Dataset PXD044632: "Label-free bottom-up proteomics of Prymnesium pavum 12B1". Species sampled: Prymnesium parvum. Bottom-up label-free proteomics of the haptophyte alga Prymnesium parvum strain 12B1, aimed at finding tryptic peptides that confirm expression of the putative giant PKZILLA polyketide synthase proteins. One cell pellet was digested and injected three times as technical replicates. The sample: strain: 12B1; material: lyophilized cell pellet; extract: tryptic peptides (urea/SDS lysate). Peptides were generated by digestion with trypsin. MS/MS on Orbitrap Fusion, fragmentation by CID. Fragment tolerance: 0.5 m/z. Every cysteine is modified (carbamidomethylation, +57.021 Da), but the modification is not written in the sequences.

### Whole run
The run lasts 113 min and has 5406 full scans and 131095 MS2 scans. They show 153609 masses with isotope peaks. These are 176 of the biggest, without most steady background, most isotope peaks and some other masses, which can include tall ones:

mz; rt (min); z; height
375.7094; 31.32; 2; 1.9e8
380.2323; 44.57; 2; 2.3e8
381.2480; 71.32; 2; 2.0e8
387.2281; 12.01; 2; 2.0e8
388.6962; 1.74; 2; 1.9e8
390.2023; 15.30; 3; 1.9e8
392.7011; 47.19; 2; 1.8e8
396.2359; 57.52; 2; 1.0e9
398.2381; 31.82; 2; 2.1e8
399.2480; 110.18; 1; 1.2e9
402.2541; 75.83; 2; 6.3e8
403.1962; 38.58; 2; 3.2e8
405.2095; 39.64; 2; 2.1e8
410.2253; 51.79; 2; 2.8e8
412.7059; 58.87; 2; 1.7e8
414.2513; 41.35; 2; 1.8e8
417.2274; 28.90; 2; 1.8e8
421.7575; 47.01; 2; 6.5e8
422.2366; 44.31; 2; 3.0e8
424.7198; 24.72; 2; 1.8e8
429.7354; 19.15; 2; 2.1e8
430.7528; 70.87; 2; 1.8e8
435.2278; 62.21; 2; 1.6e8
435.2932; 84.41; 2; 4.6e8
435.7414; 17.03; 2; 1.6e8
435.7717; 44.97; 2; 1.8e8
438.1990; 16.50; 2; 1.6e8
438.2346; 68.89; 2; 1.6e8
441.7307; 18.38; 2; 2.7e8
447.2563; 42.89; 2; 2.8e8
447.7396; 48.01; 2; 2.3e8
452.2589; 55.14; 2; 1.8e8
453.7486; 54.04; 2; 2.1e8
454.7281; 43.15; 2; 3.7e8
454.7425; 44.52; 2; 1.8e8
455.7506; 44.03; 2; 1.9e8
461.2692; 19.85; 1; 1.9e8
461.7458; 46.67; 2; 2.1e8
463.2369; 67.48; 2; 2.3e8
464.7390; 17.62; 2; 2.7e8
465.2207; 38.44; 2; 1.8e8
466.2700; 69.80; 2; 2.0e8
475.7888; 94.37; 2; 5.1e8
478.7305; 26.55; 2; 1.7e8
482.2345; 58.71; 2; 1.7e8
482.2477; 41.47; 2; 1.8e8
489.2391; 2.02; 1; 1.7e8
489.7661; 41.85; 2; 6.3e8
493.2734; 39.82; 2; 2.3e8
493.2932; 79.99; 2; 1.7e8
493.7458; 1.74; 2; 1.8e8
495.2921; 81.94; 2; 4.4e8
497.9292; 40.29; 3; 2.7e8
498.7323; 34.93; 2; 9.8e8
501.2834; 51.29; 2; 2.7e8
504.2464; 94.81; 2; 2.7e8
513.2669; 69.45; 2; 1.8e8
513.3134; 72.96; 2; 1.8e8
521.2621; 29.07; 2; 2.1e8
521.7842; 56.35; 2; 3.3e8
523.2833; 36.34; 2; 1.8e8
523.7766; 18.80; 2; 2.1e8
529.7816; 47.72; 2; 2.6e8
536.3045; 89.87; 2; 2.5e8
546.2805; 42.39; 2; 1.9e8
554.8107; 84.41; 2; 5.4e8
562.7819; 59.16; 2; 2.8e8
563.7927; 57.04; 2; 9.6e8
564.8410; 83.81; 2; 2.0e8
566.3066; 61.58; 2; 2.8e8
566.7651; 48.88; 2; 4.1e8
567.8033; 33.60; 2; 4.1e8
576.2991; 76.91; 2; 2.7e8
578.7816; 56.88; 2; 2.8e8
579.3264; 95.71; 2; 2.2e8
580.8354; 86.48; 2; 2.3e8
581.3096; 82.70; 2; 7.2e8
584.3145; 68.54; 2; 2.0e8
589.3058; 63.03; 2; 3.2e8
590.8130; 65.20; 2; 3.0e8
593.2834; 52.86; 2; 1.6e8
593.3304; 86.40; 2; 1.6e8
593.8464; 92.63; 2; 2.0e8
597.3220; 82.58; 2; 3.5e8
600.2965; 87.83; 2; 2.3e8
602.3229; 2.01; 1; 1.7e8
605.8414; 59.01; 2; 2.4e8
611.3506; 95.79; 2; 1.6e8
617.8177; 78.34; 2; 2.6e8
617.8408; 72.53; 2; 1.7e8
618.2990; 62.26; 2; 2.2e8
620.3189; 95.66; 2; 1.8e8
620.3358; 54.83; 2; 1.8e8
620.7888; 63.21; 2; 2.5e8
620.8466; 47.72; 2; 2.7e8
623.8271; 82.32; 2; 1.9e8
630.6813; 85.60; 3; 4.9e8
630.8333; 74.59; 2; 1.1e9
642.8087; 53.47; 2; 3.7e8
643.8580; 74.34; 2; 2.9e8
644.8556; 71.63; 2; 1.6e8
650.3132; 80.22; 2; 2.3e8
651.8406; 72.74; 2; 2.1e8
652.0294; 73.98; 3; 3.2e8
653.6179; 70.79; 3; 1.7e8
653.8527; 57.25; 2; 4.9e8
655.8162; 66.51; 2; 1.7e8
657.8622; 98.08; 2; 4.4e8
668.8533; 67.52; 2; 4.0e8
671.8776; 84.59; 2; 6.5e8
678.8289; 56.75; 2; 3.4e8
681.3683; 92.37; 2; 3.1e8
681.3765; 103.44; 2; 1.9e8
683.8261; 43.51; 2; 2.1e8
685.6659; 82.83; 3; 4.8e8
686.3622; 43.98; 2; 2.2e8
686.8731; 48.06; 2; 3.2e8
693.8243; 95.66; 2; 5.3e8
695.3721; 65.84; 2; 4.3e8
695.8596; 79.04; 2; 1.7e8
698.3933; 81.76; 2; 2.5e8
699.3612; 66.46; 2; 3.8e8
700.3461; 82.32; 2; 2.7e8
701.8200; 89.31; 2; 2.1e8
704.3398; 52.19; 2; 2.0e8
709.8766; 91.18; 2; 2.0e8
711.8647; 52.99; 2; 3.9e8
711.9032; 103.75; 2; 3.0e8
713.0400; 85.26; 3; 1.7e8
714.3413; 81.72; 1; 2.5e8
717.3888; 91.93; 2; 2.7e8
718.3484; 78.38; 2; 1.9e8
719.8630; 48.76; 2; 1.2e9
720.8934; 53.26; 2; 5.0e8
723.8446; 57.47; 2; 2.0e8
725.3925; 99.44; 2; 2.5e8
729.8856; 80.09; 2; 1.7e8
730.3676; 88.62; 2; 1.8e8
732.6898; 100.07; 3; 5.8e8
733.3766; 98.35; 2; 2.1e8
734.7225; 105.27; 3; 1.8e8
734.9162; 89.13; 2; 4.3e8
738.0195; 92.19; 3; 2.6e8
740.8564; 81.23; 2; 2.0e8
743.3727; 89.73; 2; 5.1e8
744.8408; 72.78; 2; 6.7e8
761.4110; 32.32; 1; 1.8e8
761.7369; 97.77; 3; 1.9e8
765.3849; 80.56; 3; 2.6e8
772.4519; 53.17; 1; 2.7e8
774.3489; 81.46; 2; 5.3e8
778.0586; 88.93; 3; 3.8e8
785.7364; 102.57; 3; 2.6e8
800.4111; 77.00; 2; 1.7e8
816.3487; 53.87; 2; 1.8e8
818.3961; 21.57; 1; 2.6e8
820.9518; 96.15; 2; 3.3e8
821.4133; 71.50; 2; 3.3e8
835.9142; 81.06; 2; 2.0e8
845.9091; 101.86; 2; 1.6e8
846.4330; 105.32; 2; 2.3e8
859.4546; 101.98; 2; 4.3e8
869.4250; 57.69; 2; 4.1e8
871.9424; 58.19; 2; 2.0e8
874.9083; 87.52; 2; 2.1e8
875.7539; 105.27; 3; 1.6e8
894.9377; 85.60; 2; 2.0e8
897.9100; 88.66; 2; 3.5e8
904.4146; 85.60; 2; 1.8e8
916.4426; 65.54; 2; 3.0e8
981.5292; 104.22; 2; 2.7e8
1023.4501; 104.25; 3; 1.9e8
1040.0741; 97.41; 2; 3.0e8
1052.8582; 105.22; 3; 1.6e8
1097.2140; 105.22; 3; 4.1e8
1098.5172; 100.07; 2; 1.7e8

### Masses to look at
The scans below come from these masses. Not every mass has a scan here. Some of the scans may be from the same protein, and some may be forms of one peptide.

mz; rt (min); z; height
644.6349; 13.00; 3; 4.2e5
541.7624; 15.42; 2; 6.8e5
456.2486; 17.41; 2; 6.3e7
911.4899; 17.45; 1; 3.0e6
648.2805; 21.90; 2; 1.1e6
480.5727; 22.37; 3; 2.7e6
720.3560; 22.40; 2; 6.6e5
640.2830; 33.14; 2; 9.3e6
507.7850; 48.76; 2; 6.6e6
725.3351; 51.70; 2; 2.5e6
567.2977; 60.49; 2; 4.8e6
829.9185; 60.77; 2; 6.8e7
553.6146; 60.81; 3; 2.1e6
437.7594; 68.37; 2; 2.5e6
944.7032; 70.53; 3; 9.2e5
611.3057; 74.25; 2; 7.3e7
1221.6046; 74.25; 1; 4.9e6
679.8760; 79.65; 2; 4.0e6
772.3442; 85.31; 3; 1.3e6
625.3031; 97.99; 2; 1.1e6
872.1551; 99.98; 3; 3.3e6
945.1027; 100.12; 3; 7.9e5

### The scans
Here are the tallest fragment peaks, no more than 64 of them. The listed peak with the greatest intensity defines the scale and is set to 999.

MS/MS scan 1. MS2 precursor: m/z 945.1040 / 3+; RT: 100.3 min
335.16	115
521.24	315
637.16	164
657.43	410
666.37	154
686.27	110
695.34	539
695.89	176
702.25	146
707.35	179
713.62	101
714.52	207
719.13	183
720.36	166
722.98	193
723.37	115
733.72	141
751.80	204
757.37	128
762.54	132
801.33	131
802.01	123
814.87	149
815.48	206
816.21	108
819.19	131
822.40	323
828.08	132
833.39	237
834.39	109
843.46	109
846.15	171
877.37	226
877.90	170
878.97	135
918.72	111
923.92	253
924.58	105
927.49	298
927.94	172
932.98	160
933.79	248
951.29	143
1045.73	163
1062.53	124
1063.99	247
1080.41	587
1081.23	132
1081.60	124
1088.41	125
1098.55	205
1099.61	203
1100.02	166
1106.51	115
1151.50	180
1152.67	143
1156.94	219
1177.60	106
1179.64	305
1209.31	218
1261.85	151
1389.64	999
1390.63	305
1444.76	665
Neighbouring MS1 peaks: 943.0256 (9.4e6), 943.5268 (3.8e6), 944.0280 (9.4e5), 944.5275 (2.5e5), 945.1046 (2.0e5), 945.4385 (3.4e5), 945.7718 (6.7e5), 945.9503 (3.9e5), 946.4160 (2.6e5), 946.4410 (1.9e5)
Match: EGAPLHDIPNGTELPLVEEDGEWCR - 99%
From: BRCT domain-containing protein (AB1Y20_016326, A0AB34IFW0)
Peak labels: y2 +CR = 335.16, y3 +W = 521.24, y5 +GE = 707.35, y6 +D = 822.40, y7 +E = 951.29, y8 +E = 1080.41, y9 +V = 1179.64, y11 +PL = 1389.64, y11 2+ = 695.34, y12 2+ +L = 751.80, b8 = 833.39, b13 2+ = 666.37, b14 +L = 1444.76, b14 2+ = 722.98, b16 2+ +PL = 828.08, b20 2+ = 1063.99, b22 2+ +GE = 1156.94, b7-H2O = 702.25, b8-H2O = 815.48, b13-H2O 2+ = 657.43, b15-H2O 2+ = 762.54, b18-H2O 2+ = 932.98, b8 13C = 834.39, y8 13C = 1081.23, y11 13C = 1390.63

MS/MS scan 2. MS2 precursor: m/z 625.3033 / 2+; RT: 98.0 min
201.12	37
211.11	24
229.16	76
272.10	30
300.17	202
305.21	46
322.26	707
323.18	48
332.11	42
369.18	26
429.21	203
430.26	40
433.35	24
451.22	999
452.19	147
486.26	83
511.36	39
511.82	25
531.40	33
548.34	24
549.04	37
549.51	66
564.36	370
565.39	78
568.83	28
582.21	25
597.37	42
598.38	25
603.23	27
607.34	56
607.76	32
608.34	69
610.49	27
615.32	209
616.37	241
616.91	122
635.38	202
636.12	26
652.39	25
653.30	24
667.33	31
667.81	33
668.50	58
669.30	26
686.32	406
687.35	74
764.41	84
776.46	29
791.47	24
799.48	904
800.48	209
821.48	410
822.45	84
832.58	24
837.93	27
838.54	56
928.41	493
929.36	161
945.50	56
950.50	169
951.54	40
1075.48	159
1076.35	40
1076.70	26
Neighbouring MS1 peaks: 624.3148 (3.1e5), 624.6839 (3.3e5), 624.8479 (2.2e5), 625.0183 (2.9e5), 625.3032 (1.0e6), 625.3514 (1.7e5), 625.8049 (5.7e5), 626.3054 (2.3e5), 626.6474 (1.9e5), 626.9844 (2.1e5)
Match: (+27.99)-SLAEGEALEFR - 90%
From: CSD domain-containing protein (AB1Y20_012360, A0AB34IQR9)
Peak labels: y2 +FR = 322.26, y3 +E = 451.22, y4 +L = 564.36, y5 +A = 635.38, y6 +E = 764.41, y7 +G = 821.48, y8 +E = 950.50, y9 2+ +A = 511.36, b2 +(+27.99)-SL = 229.16, b3 +A = 300.17, b4 +E = 429.21, b5 +G = 486.26, b6 +E = 615.32, b7 +A = 686.32, b8 +L = 799.48, b9 +E = 928.41, b10 +F = 1075.48, y2-NH3 = 305.21, y3-H2O = 433.35, b2-H2O = 211.11, b6-H2O = 597.37, a2 = 201.12, a3 = 272.10, precursor-H2O 2+ = 616.37, b4 13C = 430.26, y3 13C = 452.19, y4 13C = 565.39, b7 13C = 687.35, b8 13C = 800.48, y7 13C = 822.45, b9 13C = 929.36, y8 13C = 951.54, b10 13C = 1076.35

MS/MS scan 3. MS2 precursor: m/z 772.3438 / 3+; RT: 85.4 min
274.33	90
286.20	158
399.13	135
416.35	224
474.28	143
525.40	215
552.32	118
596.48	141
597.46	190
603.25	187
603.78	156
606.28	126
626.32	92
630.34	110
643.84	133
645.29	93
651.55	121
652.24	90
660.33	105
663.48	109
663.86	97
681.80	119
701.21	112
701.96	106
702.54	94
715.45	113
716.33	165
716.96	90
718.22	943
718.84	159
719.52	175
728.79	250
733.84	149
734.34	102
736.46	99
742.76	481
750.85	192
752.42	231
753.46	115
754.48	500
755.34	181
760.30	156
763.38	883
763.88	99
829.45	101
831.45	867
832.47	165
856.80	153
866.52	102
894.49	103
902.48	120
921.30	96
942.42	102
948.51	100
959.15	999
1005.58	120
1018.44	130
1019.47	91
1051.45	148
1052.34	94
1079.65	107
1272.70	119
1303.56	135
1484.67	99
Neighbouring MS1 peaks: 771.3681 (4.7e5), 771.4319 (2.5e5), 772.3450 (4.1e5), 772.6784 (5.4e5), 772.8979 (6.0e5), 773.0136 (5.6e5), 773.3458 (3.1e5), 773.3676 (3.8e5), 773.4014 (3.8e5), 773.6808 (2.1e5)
Match: ETFDQLDKDGDGYIDEAEVR - 90%
From: EF-hand domain-containing protein (AB1Y20_019805, A0AB34JS15)
Peak labels: y2 +VR = 274.33, y4 +AE = 474.28, y5 +E = 603.25, y6 +D = 718.22, y7 +I = 831.45, y9 +GY = 1051.45, b6 = 734.34, b13 = 1484.67, b13 2+ = 742.76, b15 2+ +ID = 856.80, b16 2+ +E = 921.30, y6-NH3 = 701.21, b6-H2O = 716.33, b12-H2O 2+ = 652.24, y13 2+ or b13-H2O 2+ = 733.84, y7 13C = 832.47, y9 13C = 1052.34

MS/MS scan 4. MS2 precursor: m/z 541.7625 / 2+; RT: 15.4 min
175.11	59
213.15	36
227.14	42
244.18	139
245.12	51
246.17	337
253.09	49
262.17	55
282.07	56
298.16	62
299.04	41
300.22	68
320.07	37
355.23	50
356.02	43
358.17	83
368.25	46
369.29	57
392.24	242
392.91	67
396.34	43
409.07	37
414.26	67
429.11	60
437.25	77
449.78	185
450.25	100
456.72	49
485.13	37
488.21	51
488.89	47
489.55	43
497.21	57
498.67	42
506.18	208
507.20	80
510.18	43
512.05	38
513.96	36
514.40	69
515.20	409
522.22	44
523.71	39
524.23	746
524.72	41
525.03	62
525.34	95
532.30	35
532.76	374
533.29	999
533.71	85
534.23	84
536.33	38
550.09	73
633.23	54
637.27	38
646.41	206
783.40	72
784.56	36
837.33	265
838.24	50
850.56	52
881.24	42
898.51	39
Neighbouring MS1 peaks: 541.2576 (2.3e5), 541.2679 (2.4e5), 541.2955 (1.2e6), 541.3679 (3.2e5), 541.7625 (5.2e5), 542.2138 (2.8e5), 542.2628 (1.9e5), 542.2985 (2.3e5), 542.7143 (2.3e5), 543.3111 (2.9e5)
Match: SPDHLSAEAR - 99%
From: non-specific serine/threonine protein kinase (AB1Y20_019401, A0AB34JUI1)
Peak labels: y1 +R = 175.11, y2 +A = 246.17, y5 +SAE = 533.29, y6 +L = 646.41, y7 +H = 783.40, y7 2+ = 392.24, y8 +D = 898.51, y8 2+ = 449.78, b3 +SPD = 300.22, b4 +H = 437.25, b6 +LS = 637.27, b8 +AE = 837.33, y3-NH3 = 358.17, b3-H2O = 282.07, b5-H2O = 532.30, precursor-H2O 2+ = 532.76, y7 13C = 784.56, b8 13C = 838.24

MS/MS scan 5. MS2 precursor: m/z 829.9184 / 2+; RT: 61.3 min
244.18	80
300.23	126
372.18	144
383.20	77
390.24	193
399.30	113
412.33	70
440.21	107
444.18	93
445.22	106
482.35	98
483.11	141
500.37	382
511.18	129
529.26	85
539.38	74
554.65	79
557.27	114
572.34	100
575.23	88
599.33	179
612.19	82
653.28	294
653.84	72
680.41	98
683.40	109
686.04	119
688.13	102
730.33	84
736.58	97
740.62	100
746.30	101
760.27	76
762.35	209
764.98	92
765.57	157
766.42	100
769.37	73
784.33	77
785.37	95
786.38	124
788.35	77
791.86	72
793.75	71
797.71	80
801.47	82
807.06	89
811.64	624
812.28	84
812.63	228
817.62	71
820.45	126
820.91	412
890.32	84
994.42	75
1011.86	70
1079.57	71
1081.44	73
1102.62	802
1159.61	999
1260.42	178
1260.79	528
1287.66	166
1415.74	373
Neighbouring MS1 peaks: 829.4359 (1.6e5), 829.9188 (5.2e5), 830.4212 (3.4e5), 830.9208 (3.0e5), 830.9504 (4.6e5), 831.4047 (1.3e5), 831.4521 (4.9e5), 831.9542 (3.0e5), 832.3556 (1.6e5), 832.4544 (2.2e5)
Match: AVEVTGPDGAYVQGAPK - 99%
From: CSD domain-containing protein (AB1Y20_012360, A0AB34IQR9)
Peak labels: y2 +PK = 244.18, y4 +GA = 372.18, y5 +Q = 500.37, y6 +V = 599.33, y7 +Y = 762.35, y11 = 1102.62, y12 +G = 1159.61, y13 +T = 1260.79, y14 2+ +V = 680.41, b3 +AVE = 300.23, b4 +V = 399.30, b6 +TG = 557.27, b8 +PD = 769.37, b13 = 1287.66, b15 +GA = 1415.74, b6-H2O = 539.38, a6 = 529.26, b5-H2O or y5-H2O = 482.35, precursor-H2O 2+ = 820.91

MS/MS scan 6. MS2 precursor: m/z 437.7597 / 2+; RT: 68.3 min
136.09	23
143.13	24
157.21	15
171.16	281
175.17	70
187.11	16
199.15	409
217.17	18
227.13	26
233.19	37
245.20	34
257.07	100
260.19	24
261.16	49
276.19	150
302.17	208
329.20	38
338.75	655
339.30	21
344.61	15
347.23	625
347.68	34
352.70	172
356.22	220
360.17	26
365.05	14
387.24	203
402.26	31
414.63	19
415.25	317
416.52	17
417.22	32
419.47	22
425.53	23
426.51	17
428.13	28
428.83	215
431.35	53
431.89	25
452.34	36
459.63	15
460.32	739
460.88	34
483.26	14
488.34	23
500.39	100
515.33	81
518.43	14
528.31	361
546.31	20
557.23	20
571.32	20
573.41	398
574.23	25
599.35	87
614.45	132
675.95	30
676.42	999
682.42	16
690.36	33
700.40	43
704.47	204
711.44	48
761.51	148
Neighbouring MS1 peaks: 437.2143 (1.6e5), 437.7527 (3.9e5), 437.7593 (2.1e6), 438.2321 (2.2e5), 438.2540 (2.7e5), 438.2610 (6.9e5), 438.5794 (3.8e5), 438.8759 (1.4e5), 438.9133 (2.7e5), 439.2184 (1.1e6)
Match: LGMLLATR - 99%
From: PDZ domain-containing protein (AB1Y20_016104, A0AB34K2N4)
Peak labels: y1 +R = 175.17, y2 +T = 276.19, y3 +A = 347.23, y4 +L = 460.32, y5 +L = 573.41, y6 +M = 704.47, y6 2+ = 352.70, y7 +G = 761.51, b2 +LG = 171.16, b3 +M = 302.17, b4 +L = 415.25, b5 +L = 528.31, b6 +A = 599.35, b7 +T = 700.40, y3-H2O = 329.20, b7-H2O = 682.42, a2 = 143.13, a4 = 387.24, a5 = 500.39, precursor-H2O 2+ = 428.83, y5 13C = 574.23

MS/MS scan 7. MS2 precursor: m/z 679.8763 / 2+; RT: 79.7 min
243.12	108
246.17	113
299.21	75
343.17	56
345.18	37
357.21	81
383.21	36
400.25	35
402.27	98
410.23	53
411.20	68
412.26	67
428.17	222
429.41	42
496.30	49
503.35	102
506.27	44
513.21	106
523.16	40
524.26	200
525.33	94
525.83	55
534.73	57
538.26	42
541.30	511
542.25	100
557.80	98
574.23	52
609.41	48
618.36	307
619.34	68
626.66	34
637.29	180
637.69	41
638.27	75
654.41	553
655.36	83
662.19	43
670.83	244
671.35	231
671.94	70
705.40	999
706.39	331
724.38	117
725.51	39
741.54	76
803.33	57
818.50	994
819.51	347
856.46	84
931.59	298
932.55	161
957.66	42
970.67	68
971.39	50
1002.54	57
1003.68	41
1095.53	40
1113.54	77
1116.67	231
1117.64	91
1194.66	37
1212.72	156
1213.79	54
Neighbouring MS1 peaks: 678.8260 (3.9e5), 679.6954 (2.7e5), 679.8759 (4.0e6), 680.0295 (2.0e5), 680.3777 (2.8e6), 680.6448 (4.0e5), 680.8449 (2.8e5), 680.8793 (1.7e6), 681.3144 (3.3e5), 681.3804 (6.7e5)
Match: LENALLSDTGVVK - 99%
From: non-specific serine/threonine protein kinase (AB1Y20_019401, A0AB34JUI1)
Peak labels: y2 +VK = 246.17, y3 +V = 345.18, y4 +G = 402.27, y5 +T = 503.35, y6 +D = 618.36, y7 +S = 705.40, y8 +L = 818.50, y9 +L = 931.59, y10 +A = 1002.54, y11 +N = 1116.67, b2 +LE = 243.12, b3 +N = 357.21, b4 +A = 428.17, b5 +L = 541.30, b6 +L = 654.41, b7 +S = 741.54, b8 +D = 856.46, b11 +TGV = 1113.54, b12 +V = 1212.72, b4-H2O = 410.23, b4-NH3 = 411.20, b5-NH3 = 524.26, b6-NH3 = 637.29, b7-NH3 = 724.38, b11-H2O = 1095.53, b12-H2O = 1194.66, a4 = 400.25, precursor-H2O 2+ = 670.83, b5-NH3 13C = 525.33, b5 13C = 542.25, y6 13C = 619.34, b6 13C = 655.36, y7 13C = 706.39, b7-NH3 13C = 725.51, y8 13C = 819.51, y9 13C = 932.55, y10 13C = 1003.68, y11 13C = 1117.64, b12 13C = 1213.79

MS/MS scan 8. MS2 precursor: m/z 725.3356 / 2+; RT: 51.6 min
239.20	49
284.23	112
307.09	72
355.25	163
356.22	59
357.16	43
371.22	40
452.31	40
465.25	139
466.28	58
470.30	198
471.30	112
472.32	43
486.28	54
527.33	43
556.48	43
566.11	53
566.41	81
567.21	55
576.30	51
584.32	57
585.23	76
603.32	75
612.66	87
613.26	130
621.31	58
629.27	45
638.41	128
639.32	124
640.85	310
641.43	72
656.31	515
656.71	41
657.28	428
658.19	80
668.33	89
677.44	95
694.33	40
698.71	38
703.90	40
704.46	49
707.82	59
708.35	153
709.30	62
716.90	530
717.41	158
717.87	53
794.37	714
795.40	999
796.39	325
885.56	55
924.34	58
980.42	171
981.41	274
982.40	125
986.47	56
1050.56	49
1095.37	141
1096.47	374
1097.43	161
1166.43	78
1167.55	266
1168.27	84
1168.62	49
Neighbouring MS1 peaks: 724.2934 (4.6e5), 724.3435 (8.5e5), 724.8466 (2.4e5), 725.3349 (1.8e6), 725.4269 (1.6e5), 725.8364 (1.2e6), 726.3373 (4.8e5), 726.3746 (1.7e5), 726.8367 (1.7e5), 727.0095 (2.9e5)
Match: VALADGEPMTGTCK - 99%
From: CSD domain-containing protein (AB1Y20_012360, A0AB34IQR9)
Peak labels: y2 +CK = 307.09, y4 +GT = 465.25, y5 +T = 566.41, y7 +PM = 794.37, y9 +GE = 980.42, y10 +D = 1095.37, y11 +A = 1166.43, b3 +VAL = 284.23, b4 +A = 355.25, b5 +D = 470.30, b6 +G = 527.33, b7 +E = 656.31, b5-H2O = 452.31, b7-H2O = 638.41, y4 13C = 466.28

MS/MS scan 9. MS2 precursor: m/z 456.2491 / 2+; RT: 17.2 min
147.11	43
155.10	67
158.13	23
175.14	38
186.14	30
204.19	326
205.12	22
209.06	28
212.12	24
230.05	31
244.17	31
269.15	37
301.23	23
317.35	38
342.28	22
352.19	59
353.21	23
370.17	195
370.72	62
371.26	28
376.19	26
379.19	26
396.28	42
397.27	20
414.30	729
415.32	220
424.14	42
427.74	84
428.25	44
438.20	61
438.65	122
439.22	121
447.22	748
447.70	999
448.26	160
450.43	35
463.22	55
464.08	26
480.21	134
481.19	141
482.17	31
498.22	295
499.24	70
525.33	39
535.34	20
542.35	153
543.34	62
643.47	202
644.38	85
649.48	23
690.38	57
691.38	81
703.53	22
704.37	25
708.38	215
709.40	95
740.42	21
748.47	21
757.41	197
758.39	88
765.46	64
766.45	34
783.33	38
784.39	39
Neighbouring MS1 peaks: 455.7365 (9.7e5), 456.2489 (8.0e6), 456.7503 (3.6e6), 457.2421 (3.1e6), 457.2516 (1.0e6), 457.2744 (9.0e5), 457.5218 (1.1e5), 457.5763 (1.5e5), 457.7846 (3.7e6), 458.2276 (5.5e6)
Match: GPNTQPLGK - 99%
From: 40S ribosomal protein S30 (AB1Y20_021639, A0AB34JMS7)
Peak labels: y1 +K = 147.11, y2 +G = 204.19, y3 +L = 317.35, y4 +P = 414.30, y5 +Q = 542.35, y6 +T = 643.47, y7 +N = 757.41, y8 2+ +P = 427.74, b2 +GP = 155.10, b3 +N = 269.15, b4 +T = 370.17, b5 +Q = 498.22, b7 +PL = 708.38, b8 +G = 765.46, y2-H2O = 186.14, y4-H2O = 396.28, y5-NH3 = 525.33, y7-NH3 = 740.42, b4-H2O = 352.19, b5-H2O = 480.21, b5-NH3 = 481.19, b7-H2O = 690.38, b7-NH3 = 691.38, b8-NH3 = 748.47, precursor-H2O 2+ = 447.70, y4 13C = 415.32, b5-NH3 13C = 482.17, b5 13C = 499.24, y5 13C = 543.34, y6 13C = 644.38, b7 13C = 709.40, y7 13C = 758.39, b8 13C = 766.45

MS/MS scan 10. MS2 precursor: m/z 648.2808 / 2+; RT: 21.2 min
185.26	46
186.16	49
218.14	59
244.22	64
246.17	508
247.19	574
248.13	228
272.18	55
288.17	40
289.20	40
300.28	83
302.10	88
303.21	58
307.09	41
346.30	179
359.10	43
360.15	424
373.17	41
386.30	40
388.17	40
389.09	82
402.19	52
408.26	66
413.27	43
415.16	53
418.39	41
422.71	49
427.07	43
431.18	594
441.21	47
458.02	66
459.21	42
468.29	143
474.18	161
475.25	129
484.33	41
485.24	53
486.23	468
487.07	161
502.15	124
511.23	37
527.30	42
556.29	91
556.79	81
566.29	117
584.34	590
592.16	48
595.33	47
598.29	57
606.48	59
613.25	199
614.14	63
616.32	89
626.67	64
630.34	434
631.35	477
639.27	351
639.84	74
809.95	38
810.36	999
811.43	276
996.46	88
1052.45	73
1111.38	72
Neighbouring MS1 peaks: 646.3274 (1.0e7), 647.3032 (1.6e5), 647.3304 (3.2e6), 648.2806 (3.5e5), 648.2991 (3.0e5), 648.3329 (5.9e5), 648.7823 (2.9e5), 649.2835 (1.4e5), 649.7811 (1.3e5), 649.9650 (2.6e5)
Match: LADGEPM(+15.99)TGTCK - 98%
From: CSD domain-containing protein (AB1Y20_012360, A0AB34IQR9)
Peak labels: y2 +CK = 307.09, y3 +T = 408.26, y5 +TG = 566.29, y7 +PM(+15.99) = 810.36, y9 +GE = 996.46, y10 +D = 1111.38, y10 2+ = 556.29, b2 +LA = 185.26, b3 +D = 300.28, b5 +GE = 486.23, b5-H2O = 468.29, a3 = 272.18, precursor-H2O 2+ = 639.27, b5 13C = 487.07, y7 13C = 811.43

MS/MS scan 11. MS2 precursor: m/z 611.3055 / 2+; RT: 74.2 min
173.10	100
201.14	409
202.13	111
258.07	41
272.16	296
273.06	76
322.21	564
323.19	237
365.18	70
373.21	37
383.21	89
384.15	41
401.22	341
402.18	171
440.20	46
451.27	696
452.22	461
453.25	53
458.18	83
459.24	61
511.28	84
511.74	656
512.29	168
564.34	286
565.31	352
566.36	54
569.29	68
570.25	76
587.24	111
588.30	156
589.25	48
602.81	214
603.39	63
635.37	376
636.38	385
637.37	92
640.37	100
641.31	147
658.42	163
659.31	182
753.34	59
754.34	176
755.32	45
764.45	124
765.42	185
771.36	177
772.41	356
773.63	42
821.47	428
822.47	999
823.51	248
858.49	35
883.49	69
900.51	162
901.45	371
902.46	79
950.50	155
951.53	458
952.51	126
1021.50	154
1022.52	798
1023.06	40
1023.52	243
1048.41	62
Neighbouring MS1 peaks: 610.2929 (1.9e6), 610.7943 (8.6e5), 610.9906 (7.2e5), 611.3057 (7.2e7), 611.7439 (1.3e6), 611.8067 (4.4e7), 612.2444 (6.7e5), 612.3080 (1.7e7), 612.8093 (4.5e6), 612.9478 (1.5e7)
Against scan 2, this peptide measures about 28.00 Da lighter. Shared peaks include that scan's y2, y3, y4, y5, y6, y7, y8 and y9 2+. Moved by the same mass: scan 2's b2 to 201.14, b3 to 272.16, b4 to 401.22, b5 to 458.18, b6 to 587.24.
Match: SLAEGEALEFR - 99%
From: CSD domain-containing protein (AB1Y20_012360, A0AB34IQR9)
Peak labels: y2 +FR = 322.21, y3 +E = 451.27, y4 +L = 564.34, y5 +A = 635.37, y6 +E = 764.45, y7 +G = 821.47, y8 +E = 950.50, y9 +A = 1021.50, y9 2+ = 511.74, b2 +SL = 201.14, b3 +A = 272.16, b4 +E = 401.22, b5 +G = 458.18, b6 +E = 587.24, b7 +A = 658.42, b8 +L = 771.36, b9 +E = 900.51, b4-H2O = 383.21, b5-H2O = 440.20, b6-H2O = 569.29, b6-NH3 = 570.25, b7-H2O = 640.37, b8-H2O = 753.34, a2 = 173.10, a4 = 373.21

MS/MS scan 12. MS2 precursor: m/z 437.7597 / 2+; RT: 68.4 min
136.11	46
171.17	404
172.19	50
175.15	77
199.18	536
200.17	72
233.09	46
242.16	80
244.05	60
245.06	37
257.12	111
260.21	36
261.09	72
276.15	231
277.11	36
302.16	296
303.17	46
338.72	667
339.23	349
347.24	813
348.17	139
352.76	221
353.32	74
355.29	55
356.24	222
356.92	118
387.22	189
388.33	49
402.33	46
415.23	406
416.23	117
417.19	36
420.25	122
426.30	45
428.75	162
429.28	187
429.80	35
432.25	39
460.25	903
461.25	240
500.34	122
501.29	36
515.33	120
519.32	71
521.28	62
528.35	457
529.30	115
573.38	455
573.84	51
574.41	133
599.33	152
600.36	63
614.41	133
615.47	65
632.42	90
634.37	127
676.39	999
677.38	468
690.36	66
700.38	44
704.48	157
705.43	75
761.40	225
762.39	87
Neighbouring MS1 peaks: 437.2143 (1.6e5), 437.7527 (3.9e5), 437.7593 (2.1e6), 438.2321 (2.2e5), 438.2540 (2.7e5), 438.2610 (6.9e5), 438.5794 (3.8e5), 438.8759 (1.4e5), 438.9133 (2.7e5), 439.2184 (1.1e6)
The same precursor as scan 6 and at about the same time. Recurring here: scan 6's y1, y2, y3, y4, y5, y6, y6 2+ and y7.
Match: LGMLLATR - 99%
From: PDZ domain-containing protein (AB1Y20_016104, A0AB34K2N4)
Peak labels: y1 +R = 175.15, y2 +T = 276.15, y3 +A = 347.24, y4 +L = 460.25, y5 +L = 573.38, y6 +M = 704.48, y6 2+ = 352.76, y7 +G = 761.40, b2 +LG = 171.17, b3 +M = 302.16, b4 +L = 415.23, b5 +L = 528.35, b6 +A = 599.33, b7 +T = 700.38, a4 = 387.22, a5 = 500.34, precursor-H2O 2+ = 428.75, b4 13C = 416.23, y4 13C = 461.25, b5 13C = 529.30, b6 13C = 600.36, y6 13C = 705.43, y7 13C = 762.39

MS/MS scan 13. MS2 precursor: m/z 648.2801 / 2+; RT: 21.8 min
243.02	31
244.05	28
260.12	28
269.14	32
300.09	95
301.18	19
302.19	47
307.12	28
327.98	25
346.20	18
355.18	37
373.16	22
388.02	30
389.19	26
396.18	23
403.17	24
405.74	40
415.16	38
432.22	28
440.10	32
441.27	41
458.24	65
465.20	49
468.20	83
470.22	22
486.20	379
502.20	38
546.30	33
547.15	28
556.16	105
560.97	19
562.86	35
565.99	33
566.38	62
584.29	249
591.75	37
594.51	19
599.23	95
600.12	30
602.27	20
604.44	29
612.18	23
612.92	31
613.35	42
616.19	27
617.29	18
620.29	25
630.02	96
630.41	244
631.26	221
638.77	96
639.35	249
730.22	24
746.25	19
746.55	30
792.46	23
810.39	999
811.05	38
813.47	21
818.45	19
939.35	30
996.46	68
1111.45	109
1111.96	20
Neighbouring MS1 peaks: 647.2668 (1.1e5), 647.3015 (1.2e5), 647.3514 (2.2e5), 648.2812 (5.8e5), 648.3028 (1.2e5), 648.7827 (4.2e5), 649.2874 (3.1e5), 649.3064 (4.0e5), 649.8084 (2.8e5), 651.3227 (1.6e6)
The same precursor as scan 10. Recurring here: that scan's b3, b5, y2, y5, y7, y9, y10 and y10 2+.
Match: LADGEPM(+15.99)TGTCK - 90% / LADGEP(+15.99)MTGTCK - 10%
From: CSD domain-containing protein (AB1Y20_012360, A0AB34IQR9)
Peak labels for the leading candidate: y2 +CK = 307.12, y4 +GT = 465.20, y5 +T = 566.38, y7 +PM(+15.99) = 810.39, y7 2+ = 405.74, y8 +E = 939.35, y8 2+ = 470.22, y9 +G = 996.46, y10 +D = 1111.45, y10 2+ = 556.16, y11 2+ +A = 591.75, b3 +LAD = 300.09, b5 +GE = 486.20, b7 +PM(+15.99) = 730.22, b5-H2O = 468.20, a5 = 458.24, precursor-H2O 2+ = 639.35

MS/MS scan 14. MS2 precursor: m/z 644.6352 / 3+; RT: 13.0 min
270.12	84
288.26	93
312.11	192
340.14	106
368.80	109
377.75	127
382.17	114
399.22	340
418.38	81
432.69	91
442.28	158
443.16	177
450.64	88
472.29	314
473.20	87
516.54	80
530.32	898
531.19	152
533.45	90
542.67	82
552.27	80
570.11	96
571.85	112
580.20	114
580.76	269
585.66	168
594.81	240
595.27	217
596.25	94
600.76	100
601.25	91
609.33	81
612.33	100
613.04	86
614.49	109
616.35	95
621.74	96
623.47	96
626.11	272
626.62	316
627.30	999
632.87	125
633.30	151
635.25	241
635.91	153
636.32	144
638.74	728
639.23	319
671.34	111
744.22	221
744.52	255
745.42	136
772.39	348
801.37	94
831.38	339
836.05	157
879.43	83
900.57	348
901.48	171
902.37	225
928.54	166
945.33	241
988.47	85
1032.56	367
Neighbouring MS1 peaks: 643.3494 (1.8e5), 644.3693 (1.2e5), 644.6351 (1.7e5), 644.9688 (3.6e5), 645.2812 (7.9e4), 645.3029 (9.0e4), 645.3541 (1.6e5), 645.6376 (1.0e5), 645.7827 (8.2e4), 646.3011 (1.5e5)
Match: KGGAQQTTQSNSVDMHSR - 99%
From: non-specific serine/threonine protein kinase (AB1Y20_019401, A0AB34JUI1)
Peak labels: y3 +HSR = 399.22, y4 +M = 530.32, y6 +VD = 744.22, y7 +S = 831.38, y8 +N = 945.33, y9 +S = 1032.56, y10 2+ +Q = 580.76, y17 2+ = 902.37, b5 = 442.28, b7 +QT = 671.34, b8 +T = 772.39, b9 +Q = 900.57, b12 2+ +SNS = 594.81, b16 2+ = 836.05, b17 2+ +S = 879.43, precursor-H2O 3+ = 638.74, y4 13C = 531.19, b9 13C = 901.48

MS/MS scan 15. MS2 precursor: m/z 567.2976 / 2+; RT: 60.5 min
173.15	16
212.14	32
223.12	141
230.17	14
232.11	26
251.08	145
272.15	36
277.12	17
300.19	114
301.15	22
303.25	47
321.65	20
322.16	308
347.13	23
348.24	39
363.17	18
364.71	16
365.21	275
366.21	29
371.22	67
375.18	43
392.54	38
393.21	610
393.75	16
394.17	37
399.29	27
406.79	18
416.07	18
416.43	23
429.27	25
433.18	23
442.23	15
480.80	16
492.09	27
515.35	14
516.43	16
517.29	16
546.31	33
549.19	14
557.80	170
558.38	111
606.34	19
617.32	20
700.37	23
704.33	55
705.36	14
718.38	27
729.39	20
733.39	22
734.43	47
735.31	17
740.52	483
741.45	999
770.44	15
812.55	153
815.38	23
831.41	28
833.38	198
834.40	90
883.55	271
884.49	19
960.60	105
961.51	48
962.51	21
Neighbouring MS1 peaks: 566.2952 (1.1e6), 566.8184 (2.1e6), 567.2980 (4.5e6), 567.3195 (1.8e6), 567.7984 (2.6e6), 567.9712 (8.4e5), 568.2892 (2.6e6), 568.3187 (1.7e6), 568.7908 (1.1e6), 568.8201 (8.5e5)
Match: SYAAPEVLAGR - 99%
From: non-specific serine/threonine protein kinase (AB1Y20_019401, A0AB34JUI1)
Peak labels: y2 +GR = 232.11, y3 +A = 303.25, y4 +L = 416.43, y7 +PEV = 741.45, y7 2+ = 371.22, y8 +A = 812.55, y9 +A = 883.55, b2 +SY = 251.08, b3 +A = 322.16, b4 +A = 393.21, b7 +PEV = 718.38, b8 +L = 831.41, y4-NH3 = 399.29, b4-H2O = 375.18, b7-H2O = 700.37, a2 = 223.12, a4 = 365.21, precursor-H2O 2+ = 558.38

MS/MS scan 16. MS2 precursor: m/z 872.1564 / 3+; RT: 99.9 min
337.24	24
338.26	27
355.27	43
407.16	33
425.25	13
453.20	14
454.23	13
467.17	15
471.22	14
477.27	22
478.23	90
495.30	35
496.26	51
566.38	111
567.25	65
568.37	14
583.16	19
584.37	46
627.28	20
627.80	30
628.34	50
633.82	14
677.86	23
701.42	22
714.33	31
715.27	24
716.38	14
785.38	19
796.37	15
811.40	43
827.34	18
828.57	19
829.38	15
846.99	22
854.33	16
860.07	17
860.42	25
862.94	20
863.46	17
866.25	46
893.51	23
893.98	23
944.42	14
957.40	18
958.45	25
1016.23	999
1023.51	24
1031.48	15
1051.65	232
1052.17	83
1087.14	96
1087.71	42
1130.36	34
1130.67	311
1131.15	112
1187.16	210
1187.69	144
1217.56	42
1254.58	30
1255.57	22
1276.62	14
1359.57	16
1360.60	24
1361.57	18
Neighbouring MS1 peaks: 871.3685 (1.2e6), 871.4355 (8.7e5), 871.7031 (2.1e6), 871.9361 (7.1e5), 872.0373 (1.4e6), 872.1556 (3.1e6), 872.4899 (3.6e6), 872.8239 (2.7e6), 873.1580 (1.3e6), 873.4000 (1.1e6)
Match: QLISAAPGAITLLVSRPDAAAPTGAPR - 90%
From: PDZ domain-containing protein (AB1Y20_016104, A0AB34K2N4)
Peak labels: y9 = 811.40, y17 2+ = 846.99, y21 2+ = 1016.23, y21 3+ = 677.86, y22 2+ +A = 1051.65, y23 2+ +A = 1087.14, y24 2+ +S = 1130.67, y25 2+ +I = 1187.16, b3 +QLI = 355.27, b6 +SAA = 584.37, b3-H2O = 337.24, b3-NH3 = 338.26, b5-H2O = 495.30, b5-NH3 = 496.26, b6-H2O = 566.38, b18-H2O 2+ = 893.51, precursor-H2O 3+ = 866.25

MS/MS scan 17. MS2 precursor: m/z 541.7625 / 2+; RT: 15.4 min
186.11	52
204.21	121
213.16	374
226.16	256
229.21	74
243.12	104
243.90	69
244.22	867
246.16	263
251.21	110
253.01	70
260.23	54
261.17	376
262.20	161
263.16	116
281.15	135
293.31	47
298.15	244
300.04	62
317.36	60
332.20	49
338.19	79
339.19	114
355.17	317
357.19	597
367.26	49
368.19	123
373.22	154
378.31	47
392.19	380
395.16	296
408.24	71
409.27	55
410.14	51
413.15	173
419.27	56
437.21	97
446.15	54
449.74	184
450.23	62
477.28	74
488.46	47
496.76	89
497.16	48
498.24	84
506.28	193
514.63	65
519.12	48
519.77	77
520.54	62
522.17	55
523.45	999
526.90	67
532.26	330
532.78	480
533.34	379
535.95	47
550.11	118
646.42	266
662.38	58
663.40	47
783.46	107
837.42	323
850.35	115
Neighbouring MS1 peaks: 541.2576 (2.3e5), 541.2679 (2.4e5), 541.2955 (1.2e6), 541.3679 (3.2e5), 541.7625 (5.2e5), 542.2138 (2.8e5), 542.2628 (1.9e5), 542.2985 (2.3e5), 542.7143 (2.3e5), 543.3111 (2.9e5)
Same precursor as scan 4 and at about the same time. The peaks in common include scan 4's b4, b8, y2, y5, y6, y7, y7 2+ and y8 2+.
Match: SPDHLSAEAR - 99%
From: non-specific serine/threonine protein kinase (AB1Y20_019401, A0AB34JUI1)
Peak labels: y2 +AR = 246.16, y5 +SAE = 533.34, y6 +L = 646.42, y7 +H = 783.46, y7 2+ = 392.19, y8 2+ +D = 449.74, y9 2+ +P = 498.24, b3 +SPD = 300.04, b4 +H = 437.21, b8 = 837.42, y2-NH3 = 229.21, y3-H2O = 357.19, precursor-H2O 2+ = 532.78

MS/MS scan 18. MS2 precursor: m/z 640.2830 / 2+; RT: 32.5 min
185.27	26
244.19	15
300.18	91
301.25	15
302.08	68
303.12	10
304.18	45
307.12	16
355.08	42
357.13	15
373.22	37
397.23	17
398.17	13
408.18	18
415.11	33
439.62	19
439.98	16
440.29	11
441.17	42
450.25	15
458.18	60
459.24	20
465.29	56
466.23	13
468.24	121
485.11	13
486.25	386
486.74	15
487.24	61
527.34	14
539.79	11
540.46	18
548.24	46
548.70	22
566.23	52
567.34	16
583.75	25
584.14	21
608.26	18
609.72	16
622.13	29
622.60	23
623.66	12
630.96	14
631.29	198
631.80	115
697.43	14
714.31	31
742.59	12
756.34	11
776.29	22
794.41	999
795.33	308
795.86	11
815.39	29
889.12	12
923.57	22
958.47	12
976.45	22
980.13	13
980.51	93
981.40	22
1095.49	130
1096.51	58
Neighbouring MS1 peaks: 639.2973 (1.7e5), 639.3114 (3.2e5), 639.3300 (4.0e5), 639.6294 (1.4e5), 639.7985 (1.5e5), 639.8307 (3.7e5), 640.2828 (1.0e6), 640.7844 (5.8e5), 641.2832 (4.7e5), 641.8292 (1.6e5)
Relative to scan 13, this peptide measures about 15.99 Da lighter. Recurring here: scan 13's b3, b5, y4 and y5. Shifted by that mass: that scan's b7 to 714.31, y7 to 794.41, y8 to 923.57, y9 to 980.51, y10 to 1095.49.
Match: LADGEPMTGTCK - 99%
From: CSD domain-containing protein (AB1Y20_012360, A0AB34IQR9)
Peak labels: y4 = 465.29, y5 +T = 566.23, y7 +PM = 794.41, y8 +E = 923.57, y9 +G = 980.51, y10 +D = 1095.49, y11 2+ +A = 583.75, b2 +LA = 185.27, b3 +D = 300.18, b5 +GE = 486.25, b7 +PM = 714.31, b8 +T = 815.39, y7-H2O = 776.29, b5-H2O = 468.24, a5 = 458.18, precursor-H2O 2+ = 631.29, y4 13C = 466.23, y5 13C = 567.34, y7 13C = 795.33, y9 13C = 981.40, y10 13C = 1096.51

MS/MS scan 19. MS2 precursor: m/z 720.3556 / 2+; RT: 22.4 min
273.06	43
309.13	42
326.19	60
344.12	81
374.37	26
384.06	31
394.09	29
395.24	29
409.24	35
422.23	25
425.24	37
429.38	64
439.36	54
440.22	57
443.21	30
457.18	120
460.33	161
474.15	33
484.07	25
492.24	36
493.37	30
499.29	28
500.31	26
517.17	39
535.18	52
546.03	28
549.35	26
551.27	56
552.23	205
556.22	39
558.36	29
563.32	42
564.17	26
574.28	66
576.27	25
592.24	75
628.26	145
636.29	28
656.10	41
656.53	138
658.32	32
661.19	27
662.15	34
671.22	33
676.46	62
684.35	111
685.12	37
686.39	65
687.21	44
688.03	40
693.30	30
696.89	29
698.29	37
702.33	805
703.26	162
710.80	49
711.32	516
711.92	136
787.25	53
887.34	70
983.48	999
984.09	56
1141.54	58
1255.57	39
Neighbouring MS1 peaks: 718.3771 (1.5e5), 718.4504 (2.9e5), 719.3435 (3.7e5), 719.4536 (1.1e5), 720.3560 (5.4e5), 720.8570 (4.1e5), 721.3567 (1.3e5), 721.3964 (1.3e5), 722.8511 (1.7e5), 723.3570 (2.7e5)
Match: AINGTPVTSDEHAK - 99%
From: PDZ domain-containing protein (AB1Y20_016104, A0AB34K2N4)
Peak labels: y6 = 686.39, y7 +T = 787.25, y9 +PV = 983.48, y11 +GT = 1141.54, y12 +N = 1255.57, y12 2+ = 628.26, b5 = 457.18, b5-H2O = 439.36, b5-NH3 = 440.22, b7-NH3 = 636.29, a5 = 429.38, precursor-H2O 2+ = 711.32

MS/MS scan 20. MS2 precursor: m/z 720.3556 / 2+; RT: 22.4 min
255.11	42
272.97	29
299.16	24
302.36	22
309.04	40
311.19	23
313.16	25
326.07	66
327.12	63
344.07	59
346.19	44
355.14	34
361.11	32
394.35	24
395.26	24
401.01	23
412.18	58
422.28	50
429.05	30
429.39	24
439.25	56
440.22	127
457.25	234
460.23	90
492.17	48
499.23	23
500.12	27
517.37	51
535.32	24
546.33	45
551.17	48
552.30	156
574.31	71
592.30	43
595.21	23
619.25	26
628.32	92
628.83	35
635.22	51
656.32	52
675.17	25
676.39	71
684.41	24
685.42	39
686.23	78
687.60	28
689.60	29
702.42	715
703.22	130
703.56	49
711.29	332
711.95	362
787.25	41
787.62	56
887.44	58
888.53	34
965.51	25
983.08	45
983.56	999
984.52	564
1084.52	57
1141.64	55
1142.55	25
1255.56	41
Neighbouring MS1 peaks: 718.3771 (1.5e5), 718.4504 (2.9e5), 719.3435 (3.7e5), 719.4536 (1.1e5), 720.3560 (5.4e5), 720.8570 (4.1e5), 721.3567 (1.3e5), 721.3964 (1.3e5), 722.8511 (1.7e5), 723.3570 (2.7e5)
Same precursor as scan 19 and at about the same time. The peaks in common include scan 19's b5, y6, y9, y11, y12 and y12 2+.
Match: AINGTPVTSDEHAK - 99%
From: PDZ domain-containing protein (AB1Y20_016104, A0AB34K2N4)
Peak labels: y3 +HAK = 355.14, y6 +SDE = 686.23, y9 +PVT = 983.56, y10 +T = 1084.52, y11 +G = 1141.64, y12 +N = 1255.56, y12 2+ = 628.32, b3 +AIN = 299.16, b5 +GT = 457.25, y9-H2O = 965.51, b5-H2O = 439.25, b5-NH3 = 440.22, a5 = 429.39, precursor-H2O 2+ = 711.29, y9 13C = 984.52, y11 13C = 1142.55

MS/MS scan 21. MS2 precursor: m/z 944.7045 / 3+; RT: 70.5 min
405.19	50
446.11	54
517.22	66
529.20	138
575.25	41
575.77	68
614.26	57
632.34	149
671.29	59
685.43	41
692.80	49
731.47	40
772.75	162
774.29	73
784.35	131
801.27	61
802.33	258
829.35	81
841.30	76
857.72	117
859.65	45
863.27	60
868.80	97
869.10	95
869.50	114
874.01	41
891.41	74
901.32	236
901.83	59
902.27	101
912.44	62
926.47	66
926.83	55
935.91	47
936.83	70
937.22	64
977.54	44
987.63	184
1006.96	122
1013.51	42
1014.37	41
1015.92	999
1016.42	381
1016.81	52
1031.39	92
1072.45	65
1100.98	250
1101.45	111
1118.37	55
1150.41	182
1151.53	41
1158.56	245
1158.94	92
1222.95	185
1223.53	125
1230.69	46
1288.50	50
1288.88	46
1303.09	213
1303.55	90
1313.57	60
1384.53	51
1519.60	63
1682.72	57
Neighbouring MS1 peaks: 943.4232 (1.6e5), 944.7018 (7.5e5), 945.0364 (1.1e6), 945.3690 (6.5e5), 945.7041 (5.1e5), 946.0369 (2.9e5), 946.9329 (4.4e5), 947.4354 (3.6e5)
Match: AGVCEDGLGTASGICAYGSDCSDCGHR - 99%
From: EF-hand domain-containing protein (AB1Y20_011777, A0AB34IKD0)
Peak labels: y4 = 529.20, y7 +CSD = 891.41, y7 2+ = 446.11, y10 +GSD = 1150.41, y10 2+ = 575.77, y11 +Y = 1313.57, y12 +A = 1384.53, y12 2+ = 692.80, y14 2+ +IC = 829.35, y15 2+ +G = 857.72, y16 2+ +S = 901.32, y17 2+ +A = 936.83, y18 2+ +T = 987.63, y19 2+ +G = 1015.92, y20 2+ +L = 1072.45, y21 2+ +G = 1100.98, y22 2+ +D = 1158.56, y23 2+ +E = 1222.95, y24 2+ +C = 1303.09, y24 3+ = 869.10, b5 = 517.22, b6 +D = 632.34, b8 +GL = 802.33, b11 +GTA = 1031.39, b12 +S = 1118.37, b14 +GI = 1288.50, b16 +CA = 1519.60, b17 +Y = 1682.72, y19-H2O 2+ = 1006.96, b6-H2O = 614.26, b7-H2O = 671.29, b8-H2O = 784.35, b9-H2O = 841.30, b11-H2O = 1013.51, a8 = 774.29, y13 2+ or y22 3+ = 772.75, y10 13C = 1151.53

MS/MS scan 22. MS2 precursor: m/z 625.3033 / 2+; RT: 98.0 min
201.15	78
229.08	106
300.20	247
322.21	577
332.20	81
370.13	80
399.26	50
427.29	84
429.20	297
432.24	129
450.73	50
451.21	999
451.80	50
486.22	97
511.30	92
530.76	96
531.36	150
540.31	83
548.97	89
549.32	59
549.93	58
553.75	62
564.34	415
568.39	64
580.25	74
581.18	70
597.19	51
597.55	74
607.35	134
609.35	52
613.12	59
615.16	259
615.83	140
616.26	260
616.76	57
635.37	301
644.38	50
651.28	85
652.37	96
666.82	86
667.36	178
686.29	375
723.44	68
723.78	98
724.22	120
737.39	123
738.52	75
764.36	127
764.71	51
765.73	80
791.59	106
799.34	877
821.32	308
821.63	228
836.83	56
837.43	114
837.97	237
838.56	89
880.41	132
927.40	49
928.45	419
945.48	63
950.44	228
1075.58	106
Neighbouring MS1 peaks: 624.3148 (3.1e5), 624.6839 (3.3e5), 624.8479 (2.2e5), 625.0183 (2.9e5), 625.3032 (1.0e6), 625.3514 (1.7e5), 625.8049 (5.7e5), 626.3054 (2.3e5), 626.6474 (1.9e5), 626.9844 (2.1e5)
The same precursor as scan 2 and at about the same time. The peaks in common include scan 2's y2, y3, y4, y5, y6, y7, y8 and y9 2+.
Match: (+27.99)-SLAEGEALEFR - 90%
From: CSD domain-containing protein (AB1Y20_012360, A0AB34IQR9)
Peak labels: y2 +FR = 322.21, y3 +E = 451.21, y4 +L = 564.34, y5 +A = 635.37, y6 +E = 764.36, y7 +G = 821.32, y8 +E = 950.44, y9 2+ +A = 511.30, b2 +(+27.99)-SL = 229.08, b3 +A = 300.20, b4 +E = 429.20, b5 +G = 486.22, b6 +E = 615.16, b7 +A = 686.29, b8 +L = 799.34, b9 +E = 928.45, b10 +F = 1075.58, b6-H2O = 597.19, a2 = 201.15, precursor-H2O 2+ = 616.26

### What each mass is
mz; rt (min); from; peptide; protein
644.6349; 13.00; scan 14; KGGAQQTTQSNSVDMHSR; non-specific serine/threonine protein kinase (A0AB34JUI1)
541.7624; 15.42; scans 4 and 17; SPDHLSAEAR; non-specific serine/threonine protein kinase (A0AB34JUI1)
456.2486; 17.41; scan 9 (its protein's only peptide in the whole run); GPNTQPLGK; 40S ribosomal protein S30 (A0AB34JMS7) (rests on one peptide)
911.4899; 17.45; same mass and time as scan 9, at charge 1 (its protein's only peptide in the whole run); GPNTQPLGK; 40S ribosomal protein S30 (A0AB34JMS7) (rests on one peptide)
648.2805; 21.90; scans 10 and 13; LADGEPM(+15.99)TGTCK; CSD domain-containing protein (A0AB34IQR9)
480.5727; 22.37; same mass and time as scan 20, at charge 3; AINGTPVTSDEHAK; PDZ domain-containing protein (A0AB34K2N4)
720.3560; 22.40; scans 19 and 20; AINGTPVTSDEHAK; PDZ domain-containing protein (A0AB34K2N4)
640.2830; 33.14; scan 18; LADGEPMTGTCK; CSD domain-containing protein (A0AB34IQR9)
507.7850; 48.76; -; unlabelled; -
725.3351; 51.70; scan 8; VALADGEPMTGTCK; CSD domain-containing protein (A0AB34IQR9)
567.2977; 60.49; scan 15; SYAAPEVLAGR; non-specific serine/threonine protein kinase (A0AB34JUI1)
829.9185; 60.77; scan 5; AVEVTGPDGAYVQGAPK; CSD domain-containing protein (A0AB34IQR9)
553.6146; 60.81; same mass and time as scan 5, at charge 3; AVEVTGPDGAYVQGAPK; CSD domain-containing protein (A0AB34IQR9)
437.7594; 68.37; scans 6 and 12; LGMLLATR; PDZ domain-containing protein (A0AB34K2N4)
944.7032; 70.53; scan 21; AGVCEDGLGTASGICAYGSDCSDCGHR; EF-hand domain-containing protein (A0AB34IKD0)
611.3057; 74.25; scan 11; SLAEGEALEFR; CSD domain-containing protein (A0AB34IQR9)
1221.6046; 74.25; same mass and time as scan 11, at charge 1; SLAEGEALEFR; CSD domain-containing protein (A0AB34IQR9)
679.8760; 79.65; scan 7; LENALLSDTGVVK; non-specific serine/threonine protein kinase (A0AB34JUI1)
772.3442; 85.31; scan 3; ETFDQLDKDGDGYIDEAEVR; EF-hand domain-containing protein (A0AB34JS15)
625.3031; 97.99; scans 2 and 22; (+27.99)-SLAEGEALEFR; CSD domain-containing protein (A0AB34IQR9)
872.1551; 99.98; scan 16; QLISAAPGAITLLVSRPDAAAPTGAPR; PDZ domain-containing protein (A0AB34K2N4)
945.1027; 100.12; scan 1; EGAPLHDIPNGTELPLVEEDGEWCR; BRCT domain-containing protein (A0AB34IFW0)

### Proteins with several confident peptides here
- Scans 2, 5, 8, 10, 11, 13, 18 and 22: 4 peptides of CSD domain-containing protein (AB1Y20_012360, A0AB34IQR9). These scans cover residues 82-95, 129-139 and 151-167 of its 174 residues.
- Scans 4, 7, 14, 15 and 17: 4 peptides of non-specific serine/threonine protein kinase (AB1Y20_019401, A0AB34JUI1). These scans cover residues 6-23, 154-166, 199-209 and 269-278 of its 394 residues.
- Scans 6, 12, 16, 19 and 20: 3 peptides of PDZ domain-containing protein (AB1Y20_016104, A0AB34K2N4). These scans cover residues 114-121 and 157-197 of its 305 residues.